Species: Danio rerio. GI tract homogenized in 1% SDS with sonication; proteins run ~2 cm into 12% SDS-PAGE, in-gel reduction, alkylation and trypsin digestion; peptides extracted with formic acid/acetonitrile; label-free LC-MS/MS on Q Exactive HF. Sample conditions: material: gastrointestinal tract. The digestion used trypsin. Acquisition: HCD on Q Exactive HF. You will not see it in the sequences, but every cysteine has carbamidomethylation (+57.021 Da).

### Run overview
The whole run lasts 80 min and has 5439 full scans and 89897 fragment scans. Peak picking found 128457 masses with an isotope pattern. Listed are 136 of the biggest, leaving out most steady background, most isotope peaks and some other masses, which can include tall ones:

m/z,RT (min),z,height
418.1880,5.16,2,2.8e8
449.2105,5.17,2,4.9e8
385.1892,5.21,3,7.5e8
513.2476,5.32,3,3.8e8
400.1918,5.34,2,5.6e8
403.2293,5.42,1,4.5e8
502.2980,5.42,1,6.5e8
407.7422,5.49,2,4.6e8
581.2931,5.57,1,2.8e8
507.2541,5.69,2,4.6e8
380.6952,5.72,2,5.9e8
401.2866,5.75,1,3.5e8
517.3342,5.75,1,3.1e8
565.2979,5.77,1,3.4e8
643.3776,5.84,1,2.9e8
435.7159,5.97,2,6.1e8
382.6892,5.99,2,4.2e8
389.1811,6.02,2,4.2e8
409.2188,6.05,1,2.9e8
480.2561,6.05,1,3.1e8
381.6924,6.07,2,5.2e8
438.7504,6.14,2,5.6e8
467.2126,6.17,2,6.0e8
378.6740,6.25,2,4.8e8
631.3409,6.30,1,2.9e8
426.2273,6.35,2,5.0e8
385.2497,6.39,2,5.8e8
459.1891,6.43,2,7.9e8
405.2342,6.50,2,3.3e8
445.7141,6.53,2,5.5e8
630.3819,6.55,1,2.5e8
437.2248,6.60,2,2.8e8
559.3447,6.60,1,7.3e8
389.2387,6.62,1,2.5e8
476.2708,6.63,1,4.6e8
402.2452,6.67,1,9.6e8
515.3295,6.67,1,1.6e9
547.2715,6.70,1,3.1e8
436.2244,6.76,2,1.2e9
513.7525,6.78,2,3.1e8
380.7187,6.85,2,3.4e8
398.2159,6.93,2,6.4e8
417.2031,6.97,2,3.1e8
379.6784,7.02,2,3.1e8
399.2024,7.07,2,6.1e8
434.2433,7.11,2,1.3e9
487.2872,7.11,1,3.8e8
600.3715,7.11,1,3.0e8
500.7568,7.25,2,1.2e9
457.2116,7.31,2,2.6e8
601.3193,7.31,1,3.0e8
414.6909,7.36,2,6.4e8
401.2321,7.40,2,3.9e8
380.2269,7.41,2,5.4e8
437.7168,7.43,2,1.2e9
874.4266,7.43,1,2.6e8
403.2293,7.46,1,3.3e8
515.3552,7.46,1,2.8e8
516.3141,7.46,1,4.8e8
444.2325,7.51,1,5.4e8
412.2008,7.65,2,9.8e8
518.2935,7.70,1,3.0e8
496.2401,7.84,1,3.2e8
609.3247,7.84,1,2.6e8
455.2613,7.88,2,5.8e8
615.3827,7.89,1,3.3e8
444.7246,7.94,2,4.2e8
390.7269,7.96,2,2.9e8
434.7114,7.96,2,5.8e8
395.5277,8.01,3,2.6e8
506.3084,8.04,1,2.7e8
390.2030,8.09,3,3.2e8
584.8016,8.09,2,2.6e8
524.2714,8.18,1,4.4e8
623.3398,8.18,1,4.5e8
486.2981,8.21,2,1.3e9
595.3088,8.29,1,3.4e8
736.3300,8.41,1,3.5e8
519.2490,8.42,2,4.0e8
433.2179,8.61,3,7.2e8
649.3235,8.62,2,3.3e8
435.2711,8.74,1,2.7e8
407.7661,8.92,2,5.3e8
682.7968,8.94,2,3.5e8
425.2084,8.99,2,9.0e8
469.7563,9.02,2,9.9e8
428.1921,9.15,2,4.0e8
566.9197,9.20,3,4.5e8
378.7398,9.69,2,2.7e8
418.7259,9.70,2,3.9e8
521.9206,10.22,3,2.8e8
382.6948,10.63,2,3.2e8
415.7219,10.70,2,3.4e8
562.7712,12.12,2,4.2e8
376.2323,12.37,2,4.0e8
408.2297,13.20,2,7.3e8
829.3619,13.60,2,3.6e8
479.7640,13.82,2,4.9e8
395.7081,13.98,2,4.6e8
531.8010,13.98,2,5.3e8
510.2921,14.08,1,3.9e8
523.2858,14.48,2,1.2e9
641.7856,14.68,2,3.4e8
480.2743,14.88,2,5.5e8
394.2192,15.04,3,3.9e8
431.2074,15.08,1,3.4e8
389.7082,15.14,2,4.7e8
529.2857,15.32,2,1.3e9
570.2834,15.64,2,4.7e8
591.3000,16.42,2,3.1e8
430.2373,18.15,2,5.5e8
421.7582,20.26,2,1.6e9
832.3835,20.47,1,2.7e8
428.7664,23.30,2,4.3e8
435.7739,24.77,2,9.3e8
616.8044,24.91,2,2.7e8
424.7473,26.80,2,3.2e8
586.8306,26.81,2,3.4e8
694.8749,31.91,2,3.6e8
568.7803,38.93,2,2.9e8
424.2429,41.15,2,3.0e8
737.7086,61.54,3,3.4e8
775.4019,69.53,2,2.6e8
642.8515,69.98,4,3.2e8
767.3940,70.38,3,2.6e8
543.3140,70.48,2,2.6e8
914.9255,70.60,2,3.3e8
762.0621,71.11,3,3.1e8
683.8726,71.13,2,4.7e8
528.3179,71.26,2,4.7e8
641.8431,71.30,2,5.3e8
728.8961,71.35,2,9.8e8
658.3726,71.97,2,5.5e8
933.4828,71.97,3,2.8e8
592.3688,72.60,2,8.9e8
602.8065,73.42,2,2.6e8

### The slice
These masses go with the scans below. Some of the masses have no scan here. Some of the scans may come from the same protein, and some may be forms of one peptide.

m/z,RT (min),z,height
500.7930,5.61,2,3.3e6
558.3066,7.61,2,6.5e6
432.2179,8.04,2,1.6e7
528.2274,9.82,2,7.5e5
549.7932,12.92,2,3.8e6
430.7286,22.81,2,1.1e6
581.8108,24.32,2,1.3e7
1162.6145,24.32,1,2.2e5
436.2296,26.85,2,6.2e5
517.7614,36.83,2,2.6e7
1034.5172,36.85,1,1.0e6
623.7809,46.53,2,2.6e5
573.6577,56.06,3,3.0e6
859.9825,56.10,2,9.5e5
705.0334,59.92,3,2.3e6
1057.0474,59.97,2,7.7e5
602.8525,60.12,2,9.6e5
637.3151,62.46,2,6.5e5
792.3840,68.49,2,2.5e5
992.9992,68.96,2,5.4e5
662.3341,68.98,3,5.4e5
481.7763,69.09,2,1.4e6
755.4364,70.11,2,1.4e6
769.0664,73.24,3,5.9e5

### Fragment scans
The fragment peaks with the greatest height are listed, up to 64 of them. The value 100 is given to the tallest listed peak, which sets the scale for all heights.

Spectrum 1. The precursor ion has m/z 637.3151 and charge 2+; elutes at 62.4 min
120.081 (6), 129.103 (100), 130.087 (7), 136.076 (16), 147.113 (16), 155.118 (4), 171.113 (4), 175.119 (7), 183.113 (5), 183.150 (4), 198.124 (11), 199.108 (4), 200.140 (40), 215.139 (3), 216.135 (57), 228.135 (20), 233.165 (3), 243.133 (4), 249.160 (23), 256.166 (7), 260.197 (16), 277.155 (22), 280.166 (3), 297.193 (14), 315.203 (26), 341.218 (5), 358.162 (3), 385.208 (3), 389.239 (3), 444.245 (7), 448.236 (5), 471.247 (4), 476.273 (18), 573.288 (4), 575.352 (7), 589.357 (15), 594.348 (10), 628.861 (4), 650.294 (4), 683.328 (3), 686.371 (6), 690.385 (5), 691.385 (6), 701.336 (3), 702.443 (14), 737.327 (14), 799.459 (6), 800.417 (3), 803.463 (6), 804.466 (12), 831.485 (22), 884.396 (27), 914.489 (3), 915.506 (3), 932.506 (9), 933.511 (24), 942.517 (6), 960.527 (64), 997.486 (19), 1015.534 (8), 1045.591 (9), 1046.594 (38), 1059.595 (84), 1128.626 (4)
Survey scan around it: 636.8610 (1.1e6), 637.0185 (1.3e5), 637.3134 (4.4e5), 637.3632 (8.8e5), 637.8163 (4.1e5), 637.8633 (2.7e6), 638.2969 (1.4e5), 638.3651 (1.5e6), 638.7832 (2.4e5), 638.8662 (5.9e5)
Assigned peaks: 884.396 y7 | 249.160 a2 | 277.155 b2 | 997.486 y8 | 136.076 immonium Y | 737.327 y6 | 175.119 y1 | 120.081 immonium F | 448.236 y3 | 650.294 y5
Assignment: LYIFSSDLCR, probability 99%
From: Lysosome membrane protein 2c (scarb2c, A0AB13A953)
Probable second peptide in the scan: SKVEEILSELK [z=2] - 147.113 y1 | 216.135 b2 | 260.197 y2 | 315.203 b3 | 389.239 y3 | 444.245 b4 | 476.273 y4 | 573.288 b5 | 589.357 y5 | 686.371 b6 | 702.443 y6 | 799.459 b7 | 831.485 y7 | 960.527 y8 | 1015.534 b9 | 1059.595 y9

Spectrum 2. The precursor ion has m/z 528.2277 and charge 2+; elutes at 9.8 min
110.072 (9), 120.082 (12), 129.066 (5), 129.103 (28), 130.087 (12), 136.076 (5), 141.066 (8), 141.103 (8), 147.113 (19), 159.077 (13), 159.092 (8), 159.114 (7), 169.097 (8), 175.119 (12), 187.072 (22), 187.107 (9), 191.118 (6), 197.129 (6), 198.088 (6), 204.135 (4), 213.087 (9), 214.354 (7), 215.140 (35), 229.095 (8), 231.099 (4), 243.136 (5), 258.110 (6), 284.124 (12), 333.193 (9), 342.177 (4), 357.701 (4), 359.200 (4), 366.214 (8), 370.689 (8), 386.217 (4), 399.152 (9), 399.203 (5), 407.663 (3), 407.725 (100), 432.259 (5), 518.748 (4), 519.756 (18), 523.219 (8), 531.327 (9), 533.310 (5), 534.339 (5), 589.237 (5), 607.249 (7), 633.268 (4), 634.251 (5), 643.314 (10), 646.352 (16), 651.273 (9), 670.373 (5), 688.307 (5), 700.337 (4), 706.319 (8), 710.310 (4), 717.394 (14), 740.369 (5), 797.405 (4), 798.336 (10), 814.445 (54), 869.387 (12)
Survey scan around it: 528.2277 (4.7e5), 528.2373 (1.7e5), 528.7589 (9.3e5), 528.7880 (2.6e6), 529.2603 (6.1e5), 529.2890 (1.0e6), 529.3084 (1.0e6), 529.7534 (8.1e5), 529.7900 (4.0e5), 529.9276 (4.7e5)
Assigned peaks: 129.103 y1-18 | 187.072 b2 | 147.113 y1 | 159.077 a2 | 120.082 immonium F | 130.087 y1-17 | 869.387 y7 | 798.336 y6 | 651.273 y5 | 523.219 y4 | 258.110 b3 | 634.251 y5-17 | 633.268 y5-18
Assignment: GEAFQCTDK, probability 99%
From: Cadherin-1 (cdh1, Q90Z37)

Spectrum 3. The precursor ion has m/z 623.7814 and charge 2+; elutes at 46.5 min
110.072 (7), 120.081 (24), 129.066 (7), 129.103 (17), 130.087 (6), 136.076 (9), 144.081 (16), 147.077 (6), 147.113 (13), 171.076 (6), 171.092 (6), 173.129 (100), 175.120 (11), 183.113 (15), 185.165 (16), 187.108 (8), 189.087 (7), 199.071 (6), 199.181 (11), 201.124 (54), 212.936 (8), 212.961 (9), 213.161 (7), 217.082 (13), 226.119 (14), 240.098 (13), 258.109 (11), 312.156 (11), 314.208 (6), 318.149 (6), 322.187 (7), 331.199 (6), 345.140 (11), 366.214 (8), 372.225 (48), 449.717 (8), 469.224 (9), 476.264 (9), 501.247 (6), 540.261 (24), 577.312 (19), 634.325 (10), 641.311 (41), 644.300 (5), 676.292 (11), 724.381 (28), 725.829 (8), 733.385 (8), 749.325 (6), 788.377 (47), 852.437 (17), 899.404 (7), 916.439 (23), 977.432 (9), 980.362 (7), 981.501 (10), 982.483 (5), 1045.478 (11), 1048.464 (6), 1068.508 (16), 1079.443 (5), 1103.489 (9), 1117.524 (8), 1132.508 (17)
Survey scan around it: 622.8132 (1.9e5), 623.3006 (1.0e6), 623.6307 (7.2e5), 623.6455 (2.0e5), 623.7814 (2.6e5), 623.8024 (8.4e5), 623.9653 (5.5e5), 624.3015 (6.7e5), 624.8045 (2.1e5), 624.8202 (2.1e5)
Assigned peaks: none
Assignment: no peptide assigned

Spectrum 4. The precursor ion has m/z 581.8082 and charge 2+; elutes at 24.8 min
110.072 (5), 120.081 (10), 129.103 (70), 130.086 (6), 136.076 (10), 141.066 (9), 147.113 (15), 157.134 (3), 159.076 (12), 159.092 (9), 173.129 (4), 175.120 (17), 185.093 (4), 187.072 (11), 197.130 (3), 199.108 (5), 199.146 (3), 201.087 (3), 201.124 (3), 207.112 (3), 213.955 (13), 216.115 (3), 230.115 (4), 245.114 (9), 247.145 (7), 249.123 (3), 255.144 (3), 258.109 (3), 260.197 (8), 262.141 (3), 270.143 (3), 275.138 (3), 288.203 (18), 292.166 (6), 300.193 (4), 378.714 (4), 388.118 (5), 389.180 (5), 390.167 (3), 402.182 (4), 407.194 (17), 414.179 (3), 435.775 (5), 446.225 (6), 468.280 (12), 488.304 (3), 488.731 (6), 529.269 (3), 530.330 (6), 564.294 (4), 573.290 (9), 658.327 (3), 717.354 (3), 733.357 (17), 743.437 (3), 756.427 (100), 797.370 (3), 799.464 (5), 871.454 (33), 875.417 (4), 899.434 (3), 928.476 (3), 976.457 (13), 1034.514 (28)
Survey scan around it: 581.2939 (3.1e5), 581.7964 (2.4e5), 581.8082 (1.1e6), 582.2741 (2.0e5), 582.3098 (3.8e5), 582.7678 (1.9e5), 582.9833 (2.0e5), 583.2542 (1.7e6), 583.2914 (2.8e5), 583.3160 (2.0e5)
Assigned peaks: 756.427 y6 | 871.454 y7 | 1034.514 y8 | 288.203 y2 | 407.194 b3 | 175.120 y1 | 136.076 immonium Y | 530.330 y4 | 292.166 b2 | 389.180 b3-18 | 875.417 b7 | 378.714 y6^2 | 275.138 b2-17 | 390.167 b3-17
Assignment: KYDPELELR, probability 99%
From: Transgelin (tagln, A0A8M9QHD6)

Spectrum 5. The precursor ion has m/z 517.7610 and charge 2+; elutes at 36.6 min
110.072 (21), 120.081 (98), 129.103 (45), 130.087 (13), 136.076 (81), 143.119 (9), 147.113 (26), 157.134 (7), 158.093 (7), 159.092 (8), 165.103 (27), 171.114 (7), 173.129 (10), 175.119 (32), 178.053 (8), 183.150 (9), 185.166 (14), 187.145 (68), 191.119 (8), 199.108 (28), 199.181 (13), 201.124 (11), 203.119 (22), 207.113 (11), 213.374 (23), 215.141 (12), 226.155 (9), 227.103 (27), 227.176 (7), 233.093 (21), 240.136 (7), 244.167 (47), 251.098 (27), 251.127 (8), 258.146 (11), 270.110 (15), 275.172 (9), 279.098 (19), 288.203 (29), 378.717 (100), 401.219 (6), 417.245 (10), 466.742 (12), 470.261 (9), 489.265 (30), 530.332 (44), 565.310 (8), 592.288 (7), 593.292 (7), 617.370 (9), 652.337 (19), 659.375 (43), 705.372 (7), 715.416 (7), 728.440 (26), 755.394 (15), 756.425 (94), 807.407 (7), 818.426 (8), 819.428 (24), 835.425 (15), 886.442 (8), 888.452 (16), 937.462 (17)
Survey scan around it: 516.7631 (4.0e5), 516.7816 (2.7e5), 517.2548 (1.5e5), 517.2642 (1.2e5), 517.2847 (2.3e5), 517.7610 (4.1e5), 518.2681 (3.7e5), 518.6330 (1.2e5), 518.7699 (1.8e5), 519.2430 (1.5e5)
Compared with scan 4, the neutral mass is about 128.09 Da lighter. The peaks in common include that scan's y1, y2, y4, y6 and y6^2. Shifted by that mass: scan 4's b3 to 279.098 (b2 here).
Assigned peaks: 378.717 y6^2 | 756.425 y6 | 136.076 immonium Y | 530.332 y4 | 659.375 y5 | 175.119 y1 | 288.203 y2 | 279.098 b2 | 417.245 y3 | 158.093 y1-17
Assignment: YDPELELR, probability 99%
From: Transgelin (tagln, A0A8M9QHD6)

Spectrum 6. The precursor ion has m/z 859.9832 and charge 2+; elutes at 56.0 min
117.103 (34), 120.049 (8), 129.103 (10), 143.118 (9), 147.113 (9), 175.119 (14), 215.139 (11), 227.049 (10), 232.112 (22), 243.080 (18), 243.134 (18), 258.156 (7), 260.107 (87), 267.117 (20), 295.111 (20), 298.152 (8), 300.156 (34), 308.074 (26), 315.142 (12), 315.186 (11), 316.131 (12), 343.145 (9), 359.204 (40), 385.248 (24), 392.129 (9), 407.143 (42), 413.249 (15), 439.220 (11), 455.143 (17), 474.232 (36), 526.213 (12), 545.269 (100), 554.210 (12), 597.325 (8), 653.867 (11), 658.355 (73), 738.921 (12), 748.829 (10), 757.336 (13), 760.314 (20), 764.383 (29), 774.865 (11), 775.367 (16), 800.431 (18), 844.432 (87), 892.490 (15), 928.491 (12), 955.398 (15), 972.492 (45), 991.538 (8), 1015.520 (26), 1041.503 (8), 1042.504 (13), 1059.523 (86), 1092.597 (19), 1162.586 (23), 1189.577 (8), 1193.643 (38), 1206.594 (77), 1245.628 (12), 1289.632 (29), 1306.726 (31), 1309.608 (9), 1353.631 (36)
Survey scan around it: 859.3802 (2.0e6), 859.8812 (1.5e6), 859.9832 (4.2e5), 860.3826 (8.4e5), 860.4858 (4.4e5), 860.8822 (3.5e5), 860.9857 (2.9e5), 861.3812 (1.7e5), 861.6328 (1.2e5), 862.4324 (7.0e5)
Assigned peaks: 1193.643 y10 | 300.156 b3 | 1306.726 y11 | 764.383 y6 | 1092.597 y9 | 243.134 b2 | 738.921 y13^2 | 215.139 a2 | 439.220 y3 | 653.867 y11^2 | 129.103 y1-18 | 147.113 y1 | 991.538 y8 | 597.325 y10^2
Assignment: LEGIITTVKPLDYEK, probability 99%
From: Cadherin-1 (cdh1, Q90Z37)

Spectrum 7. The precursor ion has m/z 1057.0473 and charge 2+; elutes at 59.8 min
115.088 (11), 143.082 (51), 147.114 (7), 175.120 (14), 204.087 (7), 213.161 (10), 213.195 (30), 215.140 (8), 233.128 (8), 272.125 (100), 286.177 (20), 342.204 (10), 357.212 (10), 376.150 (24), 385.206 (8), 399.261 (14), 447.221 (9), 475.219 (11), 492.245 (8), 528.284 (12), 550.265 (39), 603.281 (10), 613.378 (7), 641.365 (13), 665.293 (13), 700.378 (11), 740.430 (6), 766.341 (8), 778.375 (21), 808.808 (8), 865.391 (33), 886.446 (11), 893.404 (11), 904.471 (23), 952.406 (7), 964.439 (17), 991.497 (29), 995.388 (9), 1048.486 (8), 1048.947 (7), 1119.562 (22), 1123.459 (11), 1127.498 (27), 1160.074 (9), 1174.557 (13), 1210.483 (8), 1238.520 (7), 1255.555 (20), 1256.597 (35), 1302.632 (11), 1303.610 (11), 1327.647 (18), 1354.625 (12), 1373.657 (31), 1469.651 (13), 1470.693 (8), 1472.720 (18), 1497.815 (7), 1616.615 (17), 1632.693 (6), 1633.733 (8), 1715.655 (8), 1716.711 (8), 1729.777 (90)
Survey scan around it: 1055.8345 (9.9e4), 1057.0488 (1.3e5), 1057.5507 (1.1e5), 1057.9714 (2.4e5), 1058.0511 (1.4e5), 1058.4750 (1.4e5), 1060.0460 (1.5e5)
Assigned peaks: 1373.657 y14 | 991.497 y19-18^2 | 1472.720 y15 | 1174.557 y12 | 641.365 b5 | 528.284 b4 | 886.446 y17^2 | 1302.632 y13 | 700.378 y7 | 213.161 b2 | 342.204 b3 | 147.114 y1 | 740.430 b6
Assignment: LVEWLVAQCGSAVGRPDAGK, probability 90%
From: Transgelin (tagln, A0A8M9QHD6)

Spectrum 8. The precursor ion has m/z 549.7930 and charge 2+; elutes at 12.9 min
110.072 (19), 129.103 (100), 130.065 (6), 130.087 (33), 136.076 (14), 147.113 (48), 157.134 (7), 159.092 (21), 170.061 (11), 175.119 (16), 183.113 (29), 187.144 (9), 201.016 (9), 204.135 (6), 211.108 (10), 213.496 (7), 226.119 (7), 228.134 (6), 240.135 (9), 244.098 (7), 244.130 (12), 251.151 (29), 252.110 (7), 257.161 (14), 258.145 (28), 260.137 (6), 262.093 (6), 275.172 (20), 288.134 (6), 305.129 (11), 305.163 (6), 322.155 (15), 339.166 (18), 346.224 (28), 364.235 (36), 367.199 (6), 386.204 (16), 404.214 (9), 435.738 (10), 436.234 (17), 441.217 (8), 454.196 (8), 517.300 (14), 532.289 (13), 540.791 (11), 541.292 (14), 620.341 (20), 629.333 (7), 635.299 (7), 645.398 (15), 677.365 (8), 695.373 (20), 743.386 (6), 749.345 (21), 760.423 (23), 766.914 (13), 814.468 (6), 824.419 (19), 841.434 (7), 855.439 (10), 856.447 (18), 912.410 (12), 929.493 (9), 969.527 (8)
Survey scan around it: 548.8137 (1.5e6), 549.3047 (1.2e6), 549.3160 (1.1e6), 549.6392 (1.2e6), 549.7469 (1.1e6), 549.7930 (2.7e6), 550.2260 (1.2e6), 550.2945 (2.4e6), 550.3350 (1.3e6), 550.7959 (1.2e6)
Assigned peaks: 129.103 y1-18 | 147.113 y1 | 130.087 y1-17 | 183.113 a2 | 258.145 y2-17 | 760.423 y6 | 275.172 y2 | 695.373 b6 | 824.419 b7 | 339.166 b3 | 436.234 y7-17^2 | 386.204 y3-18 | 645.398 y5 | 517.300 y4 | 541.292 p-18^2 iso1 | 257.161 y2-18 | 540.791 p-18^2 | 211.108 b2 | 435.738 y7-18^2 | 404.214 y3 | 454.196 b4 | 677.365 b6-18 | 969.527 y8-18 | 743.386 y6-17
Assignment: [Gln->pyro-Glu]-QVQDKIEQK, probability 99%
From: Transgelin (tagln, A0A8M9QHD6)

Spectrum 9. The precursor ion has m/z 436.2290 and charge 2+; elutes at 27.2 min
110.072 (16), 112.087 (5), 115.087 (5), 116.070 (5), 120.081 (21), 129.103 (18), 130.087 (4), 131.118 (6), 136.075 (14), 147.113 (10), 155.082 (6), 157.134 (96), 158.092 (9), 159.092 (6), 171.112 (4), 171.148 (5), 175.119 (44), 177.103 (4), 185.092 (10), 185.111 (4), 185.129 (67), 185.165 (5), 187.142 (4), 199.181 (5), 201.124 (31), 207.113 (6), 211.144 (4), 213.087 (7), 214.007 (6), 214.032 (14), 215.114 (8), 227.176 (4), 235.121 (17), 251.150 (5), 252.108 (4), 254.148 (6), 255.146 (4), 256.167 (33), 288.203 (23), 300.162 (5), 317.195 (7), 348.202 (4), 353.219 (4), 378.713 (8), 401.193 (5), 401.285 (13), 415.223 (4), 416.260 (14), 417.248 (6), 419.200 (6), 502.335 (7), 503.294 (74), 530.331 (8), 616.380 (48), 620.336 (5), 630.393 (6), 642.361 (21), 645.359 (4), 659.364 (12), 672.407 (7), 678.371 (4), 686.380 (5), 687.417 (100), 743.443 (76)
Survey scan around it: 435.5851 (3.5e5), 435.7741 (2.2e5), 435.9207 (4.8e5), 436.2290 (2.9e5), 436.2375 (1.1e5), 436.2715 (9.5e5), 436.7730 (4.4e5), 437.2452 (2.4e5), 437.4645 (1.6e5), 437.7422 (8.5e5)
Relative to scan 5, the neutral mass is about 163.06 Da lighter. Recurring here: scan 5's y1, y2, y3, y4, y5 and y6^2.
Assigned peaks: 175.119 y1 | 288.203 y2 | 659.364 y5 | 185.092 a2 | 158.092 y1-17 | 530.331 y4 | 378.713 y6^2 | 213.087 b2 | 417.248 y3 | 112.087 immonium R-17
Assignment: DPELELR, probability 90%
From: Transgelin (tagln, A0A8M9QHD6)

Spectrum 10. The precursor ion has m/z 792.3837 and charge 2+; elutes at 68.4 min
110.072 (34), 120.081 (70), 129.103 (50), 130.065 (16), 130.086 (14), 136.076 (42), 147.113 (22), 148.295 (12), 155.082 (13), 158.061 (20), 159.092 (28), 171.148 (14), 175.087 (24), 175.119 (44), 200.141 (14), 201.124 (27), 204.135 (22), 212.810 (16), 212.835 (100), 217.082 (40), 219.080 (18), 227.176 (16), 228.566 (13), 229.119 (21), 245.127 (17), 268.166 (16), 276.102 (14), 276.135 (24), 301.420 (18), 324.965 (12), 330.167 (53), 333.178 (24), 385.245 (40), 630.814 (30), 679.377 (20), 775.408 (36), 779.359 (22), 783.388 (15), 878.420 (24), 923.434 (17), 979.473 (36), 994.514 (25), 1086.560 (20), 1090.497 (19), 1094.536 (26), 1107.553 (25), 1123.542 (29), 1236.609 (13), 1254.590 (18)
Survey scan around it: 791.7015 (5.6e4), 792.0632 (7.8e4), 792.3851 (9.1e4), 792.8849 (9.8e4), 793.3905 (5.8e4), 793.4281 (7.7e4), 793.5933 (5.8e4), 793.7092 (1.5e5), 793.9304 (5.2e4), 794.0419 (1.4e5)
Assigned peaks: 120.081 immonium F | 330.167 b3 | 129.103 y1-18 | 217.082 b2 | 979.473 y8 | 159.092 immonium W | 333.178 y3 | 878.420 y7 | 147.113 y1 | 204.135 y2 | 779.359 y6 | 1090.497 y9-17 | 1254.590 y10 | 783.388 p-18^2 | 130.086 y1-17 | 1236.609 y10-18
Assignment: TDIFQTVDLW[Dioxidation]EGK, probability 85%
From: Transgelin (tagln, A0A8M9QHD6)

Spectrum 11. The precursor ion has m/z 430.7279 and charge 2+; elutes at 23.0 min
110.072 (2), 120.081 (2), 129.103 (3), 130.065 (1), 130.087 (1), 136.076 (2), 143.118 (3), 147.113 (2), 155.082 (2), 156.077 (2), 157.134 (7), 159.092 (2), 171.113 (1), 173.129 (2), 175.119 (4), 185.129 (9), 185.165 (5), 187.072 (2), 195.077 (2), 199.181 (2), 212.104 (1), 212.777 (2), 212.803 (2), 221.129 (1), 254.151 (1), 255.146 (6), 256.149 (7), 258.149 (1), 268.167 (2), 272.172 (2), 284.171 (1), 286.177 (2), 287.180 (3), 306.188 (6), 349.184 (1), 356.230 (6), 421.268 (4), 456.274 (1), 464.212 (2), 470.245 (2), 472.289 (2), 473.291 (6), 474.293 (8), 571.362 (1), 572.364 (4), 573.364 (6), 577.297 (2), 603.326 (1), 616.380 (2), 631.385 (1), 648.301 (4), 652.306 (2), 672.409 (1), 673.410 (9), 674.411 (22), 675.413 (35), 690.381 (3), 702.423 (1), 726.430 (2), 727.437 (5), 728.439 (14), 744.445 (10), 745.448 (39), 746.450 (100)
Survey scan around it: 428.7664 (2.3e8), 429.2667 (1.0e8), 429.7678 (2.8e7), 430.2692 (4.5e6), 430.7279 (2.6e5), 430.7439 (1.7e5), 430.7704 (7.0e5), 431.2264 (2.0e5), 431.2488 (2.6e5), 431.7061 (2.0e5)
Assigned peaks: none
Assignment: not identified

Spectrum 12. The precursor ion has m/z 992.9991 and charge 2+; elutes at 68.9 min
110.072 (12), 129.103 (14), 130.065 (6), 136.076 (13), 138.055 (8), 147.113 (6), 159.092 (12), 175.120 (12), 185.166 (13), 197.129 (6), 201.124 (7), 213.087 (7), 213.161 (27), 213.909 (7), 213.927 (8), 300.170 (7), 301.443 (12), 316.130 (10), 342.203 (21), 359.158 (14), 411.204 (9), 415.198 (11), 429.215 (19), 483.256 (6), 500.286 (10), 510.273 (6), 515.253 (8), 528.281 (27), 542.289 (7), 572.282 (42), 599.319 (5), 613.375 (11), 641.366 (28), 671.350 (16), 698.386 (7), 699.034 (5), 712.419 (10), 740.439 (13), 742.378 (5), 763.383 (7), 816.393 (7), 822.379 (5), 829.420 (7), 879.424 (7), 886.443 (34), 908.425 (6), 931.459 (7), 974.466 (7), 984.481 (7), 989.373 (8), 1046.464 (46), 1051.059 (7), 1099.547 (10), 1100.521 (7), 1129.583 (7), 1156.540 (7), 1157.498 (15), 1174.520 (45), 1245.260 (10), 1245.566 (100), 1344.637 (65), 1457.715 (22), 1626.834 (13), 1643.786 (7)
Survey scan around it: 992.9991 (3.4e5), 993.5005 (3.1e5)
Relative to scan 7, the neutral mass is about 128.10 Da lighter. The peaks in common include scan 7's b2, b3, b4, b5 and b6. Shifted by that mass: scan 7's y7 to 572.282 (y6 here), y12 to 1046.464 (y11 here), y13 to 1174.520 (y12 here), y14 to 1245.566 (y13 here), y15 to 1344.637 (y14 here).
Assigned peaks: 1245.566 y13 | 1344.637 y14 | 1046.464 y11 | 1174.520 y12 | 572.282 y6 | 886.443 y10 | 641.366 b5 | 213.161 b2 | 528.281 b4 | 1457.715 y15 | 342.203 b3 | 429.215 int. EWL | 671.350 y7 | 1157.498 y12-17 | 359.158 y4 | 740.439 b6 | 1626.834 b15 | 185.166 a2 | 159.092 immonium W | 613.375 a5 | 415.198 int. VEW | 1099.547 b9 | 500.286 a4 | 316.130 int. EW | 411.204 int. EWL-18 | 515.253 y5 | 984.481 p-17^2 | 1643.786 y16 | 300.170 int. WL | 829.420 y9 | 213.087 int. PD | 510.273 b4-18 | 742.378 y8
Assignment: LVEWLVAQCGSAVGRPDAG, probability 99%
From: Transgelin (tagln, A0A8M9QHD6)

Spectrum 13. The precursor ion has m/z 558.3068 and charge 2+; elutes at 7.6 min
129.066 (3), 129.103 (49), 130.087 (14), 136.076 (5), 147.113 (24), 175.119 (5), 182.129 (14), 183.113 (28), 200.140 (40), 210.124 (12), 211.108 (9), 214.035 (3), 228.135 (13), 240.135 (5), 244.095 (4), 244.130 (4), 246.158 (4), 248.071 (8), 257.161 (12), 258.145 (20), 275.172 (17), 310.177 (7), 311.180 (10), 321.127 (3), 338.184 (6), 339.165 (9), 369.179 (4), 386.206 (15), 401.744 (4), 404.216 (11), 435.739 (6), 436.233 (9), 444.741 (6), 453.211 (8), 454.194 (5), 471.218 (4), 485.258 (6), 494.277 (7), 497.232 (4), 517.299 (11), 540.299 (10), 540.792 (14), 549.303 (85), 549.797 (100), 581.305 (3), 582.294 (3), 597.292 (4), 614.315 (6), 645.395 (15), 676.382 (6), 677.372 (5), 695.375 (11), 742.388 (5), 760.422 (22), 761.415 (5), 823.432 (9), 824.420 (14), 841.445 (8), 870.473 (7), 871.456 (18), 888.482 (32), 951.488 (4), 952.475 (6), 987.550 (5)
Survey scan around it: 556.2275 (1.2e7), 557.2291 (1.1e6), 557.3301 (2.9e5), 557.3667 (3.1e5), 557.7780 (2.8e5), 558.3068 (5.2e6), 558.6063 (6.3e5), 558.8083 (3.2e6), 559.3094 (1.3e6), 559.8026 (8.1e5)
Relative to scan 8, the neutral mass is about 17.03 Da heavier. Shared peaks include that scan's y1, y2, y3, y4, y5 and y6. Moved by the same mass: scan 8's b2 to 228.135, b4 to 471.218, b7 to 841.445.
Assigned peaks: 549.797 p-17^2 | 549.303 p-18^2 | 129.103 y1-18 | 200.140 a2 | 888.482 y7 | 147.113 y1 | 760.422 y6 | 258.145 y2-17 | 871.456 y7-17 | 275.172 y2 | 645.395 y5 | 386.206 y3-18 | 824.420 b7-17 | 130.087 y1-17 | 228.135 b2 | 257.161 y2-18 | 210.124 b2-18 | 695.375 b6-17 | 404.216 y3 | 517.299 y4 | 436.233 y7-17^2 | 823.432 b7-18 | 211.108 b2-17 | 339.165 b3-17 | 453.211 b4-18 | 841.445 b7 | 870.473 y7-18 | 494.277 y8^2 | 338.184 b3-18 | 952.475 b8-17 | 435.739 y7-18^2 | 444.741 y7^2 | 485.258 b8^2 | 987.550 y8 | 454.194 b4-17 | 951.488 b8-18 | 244.130 int. DK | 244.095 int. QD | 471.218 b4 | 581.305 b5-18 | 582.294 b5-17
Assignment: QVQDKIEQK, probability 99%
From: Transgelin (tagln, A0A8M9QHD6)

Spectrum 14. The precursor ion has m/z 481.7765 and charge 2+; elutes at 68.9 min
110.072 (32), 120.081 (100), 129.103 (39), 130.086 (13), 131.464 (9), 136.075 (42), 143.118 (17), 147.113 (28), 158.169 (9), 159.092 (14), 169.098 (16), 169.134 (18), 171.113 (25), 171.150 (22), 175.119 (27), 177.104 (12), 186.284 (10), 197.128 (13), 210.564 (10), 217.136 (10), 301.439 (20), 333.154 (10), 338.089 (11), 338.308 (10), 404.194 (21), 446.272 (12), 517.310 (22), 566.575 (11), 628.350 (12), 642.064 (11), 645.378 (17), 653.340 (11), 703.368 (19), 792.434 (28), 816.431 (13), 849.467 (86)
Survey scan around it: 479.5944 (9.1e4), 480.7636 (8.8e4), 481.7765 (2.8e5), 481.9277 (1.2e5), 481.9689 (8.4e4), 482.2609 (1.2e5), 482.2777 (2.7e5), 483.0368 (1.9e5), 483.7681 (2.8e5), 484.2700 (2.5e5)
Assigned peaks: 120.081 immonium F | 849.467 y7 | 129.103 y1-18 | 792.434 y6 | 147.113 y1 | 171.113 b2 | 517.310 y4 | 404.194 int. GFQA | 703.368 b6 | 143.118 a2 | 645.378 y5 | 159.092 immonium W | 130.086 y1-17 | 816.431 b7 | 446.272 y3 | 628.350 y5-17 | 333.154 int. GFQ
Assignment: LGFQAWLK, probability 99%
From: Transgelin (tagln, A0A8M9QHD6)

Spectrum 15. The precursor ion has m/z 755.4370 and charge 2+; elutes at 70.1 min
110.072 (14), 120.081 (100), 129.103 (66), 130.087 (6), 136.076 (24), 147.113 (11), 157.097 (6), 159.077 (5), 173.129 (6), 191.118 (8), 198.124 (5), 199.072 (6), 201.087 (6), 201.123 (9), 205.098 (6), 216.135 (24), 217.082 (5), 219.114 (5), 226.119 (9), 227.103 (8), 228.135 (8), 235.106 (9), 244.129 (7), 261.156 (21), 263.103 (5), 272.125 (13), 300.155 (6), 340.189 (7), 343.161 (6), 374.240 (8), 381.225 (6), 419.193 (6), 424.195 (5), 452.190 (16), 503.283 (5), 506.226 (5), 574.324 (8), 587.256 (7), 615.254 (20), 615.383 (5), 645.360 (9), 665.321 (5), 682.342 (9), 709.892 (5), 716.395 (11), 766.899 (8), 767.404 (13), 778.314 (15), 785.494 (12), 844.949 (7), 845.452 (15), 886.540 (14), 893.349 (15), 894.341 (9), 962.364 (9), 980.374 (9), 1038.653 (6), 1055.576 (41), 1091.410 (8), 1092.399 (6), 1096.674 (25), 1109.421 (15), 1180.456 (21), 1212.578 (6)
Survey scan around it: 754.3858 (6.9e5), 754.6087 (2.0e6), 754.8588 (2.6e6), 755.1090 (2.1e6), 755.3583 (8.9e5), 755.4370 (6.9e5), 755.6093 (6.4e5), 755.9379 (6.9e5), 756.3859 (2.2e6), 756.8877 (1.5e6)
Assigned peaks: 129.103 y1-18 | 1096.674 y11 | 886.540 y9 | 785.494 y8 | 147.113 y1 | 201.123 y2-17 | 130.087 y1-17 | 300.155 b3 | 159.077 a2 | 615.383 y6
Assignment: ADINPLTGIVLQGAK, probability 90%
From: Lysosome membrane protein 2c (scarb2c, A0AB13A953)

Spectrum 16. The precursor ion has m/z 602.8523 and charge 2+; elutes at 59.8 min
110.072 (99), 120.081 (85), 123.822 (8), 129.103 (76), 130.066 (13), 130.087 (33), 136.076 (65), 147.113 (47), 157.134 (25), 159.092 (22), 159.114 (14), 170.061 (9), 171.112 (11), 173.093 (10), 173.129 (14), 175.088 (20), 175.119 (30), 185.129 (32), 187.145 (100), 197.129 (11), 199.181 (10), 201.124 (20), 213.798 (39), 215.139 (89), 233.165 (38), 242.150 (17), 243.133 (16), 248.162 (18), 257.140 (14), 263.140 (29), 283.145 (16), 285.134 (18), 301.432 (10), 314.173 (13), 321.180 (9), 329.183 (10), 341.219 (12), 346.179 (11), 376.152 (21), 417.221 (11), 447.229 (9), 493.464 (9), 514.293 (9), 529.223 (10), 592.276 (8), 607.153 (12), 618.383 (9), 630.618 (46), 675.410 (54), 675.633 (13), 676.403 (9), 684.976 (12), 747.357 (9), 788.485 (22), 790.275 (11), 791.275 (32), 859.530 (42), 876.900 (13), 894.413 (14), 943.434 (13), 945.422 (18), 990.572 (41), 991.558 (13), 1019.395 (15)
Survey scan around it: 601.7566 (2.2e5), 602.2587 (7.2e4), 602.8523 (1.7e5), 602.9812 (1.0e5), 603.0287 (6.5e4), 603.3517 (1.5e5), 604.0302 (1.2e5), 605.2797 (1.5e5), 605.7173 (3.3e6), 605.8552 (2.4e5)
Assigned peaks: 187.145 a2 | 215.139 b2 | 129.103 y1-18 | 675.410 y7 | 147.113 y1 | 859.530 y9 | 990.572 y10 | 130.087 y1-17 | 788.485 y8 | 248.162 y2 | 242.150 int. ALG | 417.221 b4 | 346.179 b3 | 197.129 b2-18 | 329.183 int. ALGS | 618.383 y6
Assignment: TLMALGSVAITK, probability 75%; alternatively TLMALGSIAVTK, probability 15%
More than one sequence is compatible with the scan.

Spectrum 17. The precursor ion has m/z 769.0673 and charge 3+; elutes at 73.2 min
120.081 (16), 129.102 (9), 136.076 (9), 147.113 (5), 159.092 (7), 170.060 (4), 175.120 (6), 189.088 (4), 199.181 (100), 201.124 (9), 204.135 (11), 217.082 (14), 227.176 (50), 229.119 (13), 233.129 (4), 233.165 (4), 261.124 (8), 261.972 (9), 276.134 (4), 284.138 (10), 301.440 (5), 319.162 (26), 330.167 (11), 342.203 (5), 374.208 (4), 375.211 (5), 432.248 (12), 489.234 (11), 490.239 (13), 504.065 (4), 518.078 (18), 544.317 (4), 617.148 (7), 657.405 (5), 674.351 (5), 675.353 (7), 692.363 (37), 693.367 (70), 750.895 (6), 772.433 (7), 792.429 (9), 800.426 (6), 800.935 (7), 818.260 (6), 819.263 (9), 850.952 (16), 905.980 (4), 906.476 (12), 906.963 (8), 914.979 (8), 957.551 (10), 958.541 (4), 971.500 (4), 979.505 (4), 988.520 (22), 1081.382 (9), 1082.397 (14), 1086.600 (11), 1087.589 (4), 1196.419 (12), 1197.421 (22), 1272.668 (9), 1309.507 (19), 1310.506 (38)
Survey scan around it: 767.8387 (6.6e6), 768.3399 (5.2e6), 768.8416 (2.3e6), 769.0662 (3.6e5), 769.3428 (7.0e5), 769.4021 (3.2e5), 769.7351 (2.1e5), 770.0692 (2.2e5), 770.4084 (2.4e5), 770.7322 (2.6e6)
Assigned peaks: 988.520 y17^2 | 850.952 y15^2 | 120.081 immonium F | 217.082 b2 | 906.476 y16-17^2 | 330.167 b3 | 1086.600 y10 | 957.551 y9 | 1272.668 y11 | 914.979 y16^2 | 159.092 immonium W | 772.433 y7 | 800.426 y14^2 | 750.895 y13^2 | 175.120 y1 | 657.405 y6 | 544.317 y5 | 189.088 a2 | 905.980 y16-18^2 | 979.505 y17-18^2
Assignment: TDIFQTVDLWEGKDLAAVQR, probability 99%
From: Transgelin (tagln, A0A8M9QHD6)

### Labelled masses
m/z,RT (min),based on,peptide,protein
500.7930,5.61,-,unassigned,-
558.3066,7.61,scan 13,QVQDKIEQK,tagln
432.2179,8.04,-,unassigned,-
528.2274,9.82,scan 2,GEAFQCTDK,cdh1
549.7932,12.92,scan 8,[Gln->pyro-Glu]-QVQDKIEQK,tagln
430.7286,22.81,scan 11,unassigned,-
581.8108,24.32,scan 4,KYDPELELR,tagln
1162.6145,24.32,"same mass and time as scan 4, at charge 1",KYDPELELR,tagln
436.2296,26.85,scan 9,DPELELR,tagln
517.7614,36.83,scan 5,YDPELELR,tagln
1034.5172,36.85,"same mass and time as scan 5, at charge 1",YDPELELR,tagln
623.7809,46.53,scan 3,unassigned,-
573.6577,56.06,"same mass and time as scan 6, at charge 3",LEGIITTVKPLDYEK,cdh1
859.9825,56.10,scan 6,LEGIITTVKPLDYEK,cdh1
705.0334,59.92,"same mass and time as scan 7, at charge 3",LVEWLVAQCGSAVGRPDAGK,tagln
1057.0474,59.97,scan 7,LVEWLVAQCGSAVGRPDAGK,tagln
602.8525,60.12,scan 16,TLMALGSVAITK (uncertain),-
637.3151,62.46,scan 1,LYIFSSDLCR,scarb2c
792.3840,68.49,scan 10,TDIFQTVDLW[Dioxidation]EGK,tagln
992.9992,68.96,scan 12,LVEWLVAQCGSAVGRPDAG,tagln
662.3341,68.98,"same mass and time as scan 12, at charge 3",LVEWLVAQCGSAVGRPDAG,tagln
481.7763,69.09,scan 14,LGFQAWLK,tagln
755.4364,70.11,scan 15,ADINPLTGIVLQGAK,scarb2c
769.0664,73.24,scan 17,TDIFQTVDLWEGKDLAAVQR,tagln

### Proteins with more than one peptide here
- Scans 1 and 15: 2 peptides of Lysosome membrane protein 2c (scarb2c, A0AB13A953). These scans cover residues 265-274 and 369-383 of its 478 residues.
- Scans 2 and 6: 2 peptides of Cadherin-1 (cdh1, Q90Z37). These scans cover residues 419-433 and 675-683 of its 864 residues.
- Scans 4, 5, 7, 8, 9, 10, 12, 13, 14 and 17: 9 peptides of Transgelin (tagln, A0A8M9QHD6). These scans cover residues 20-64 and 113-132 of its 206 residues.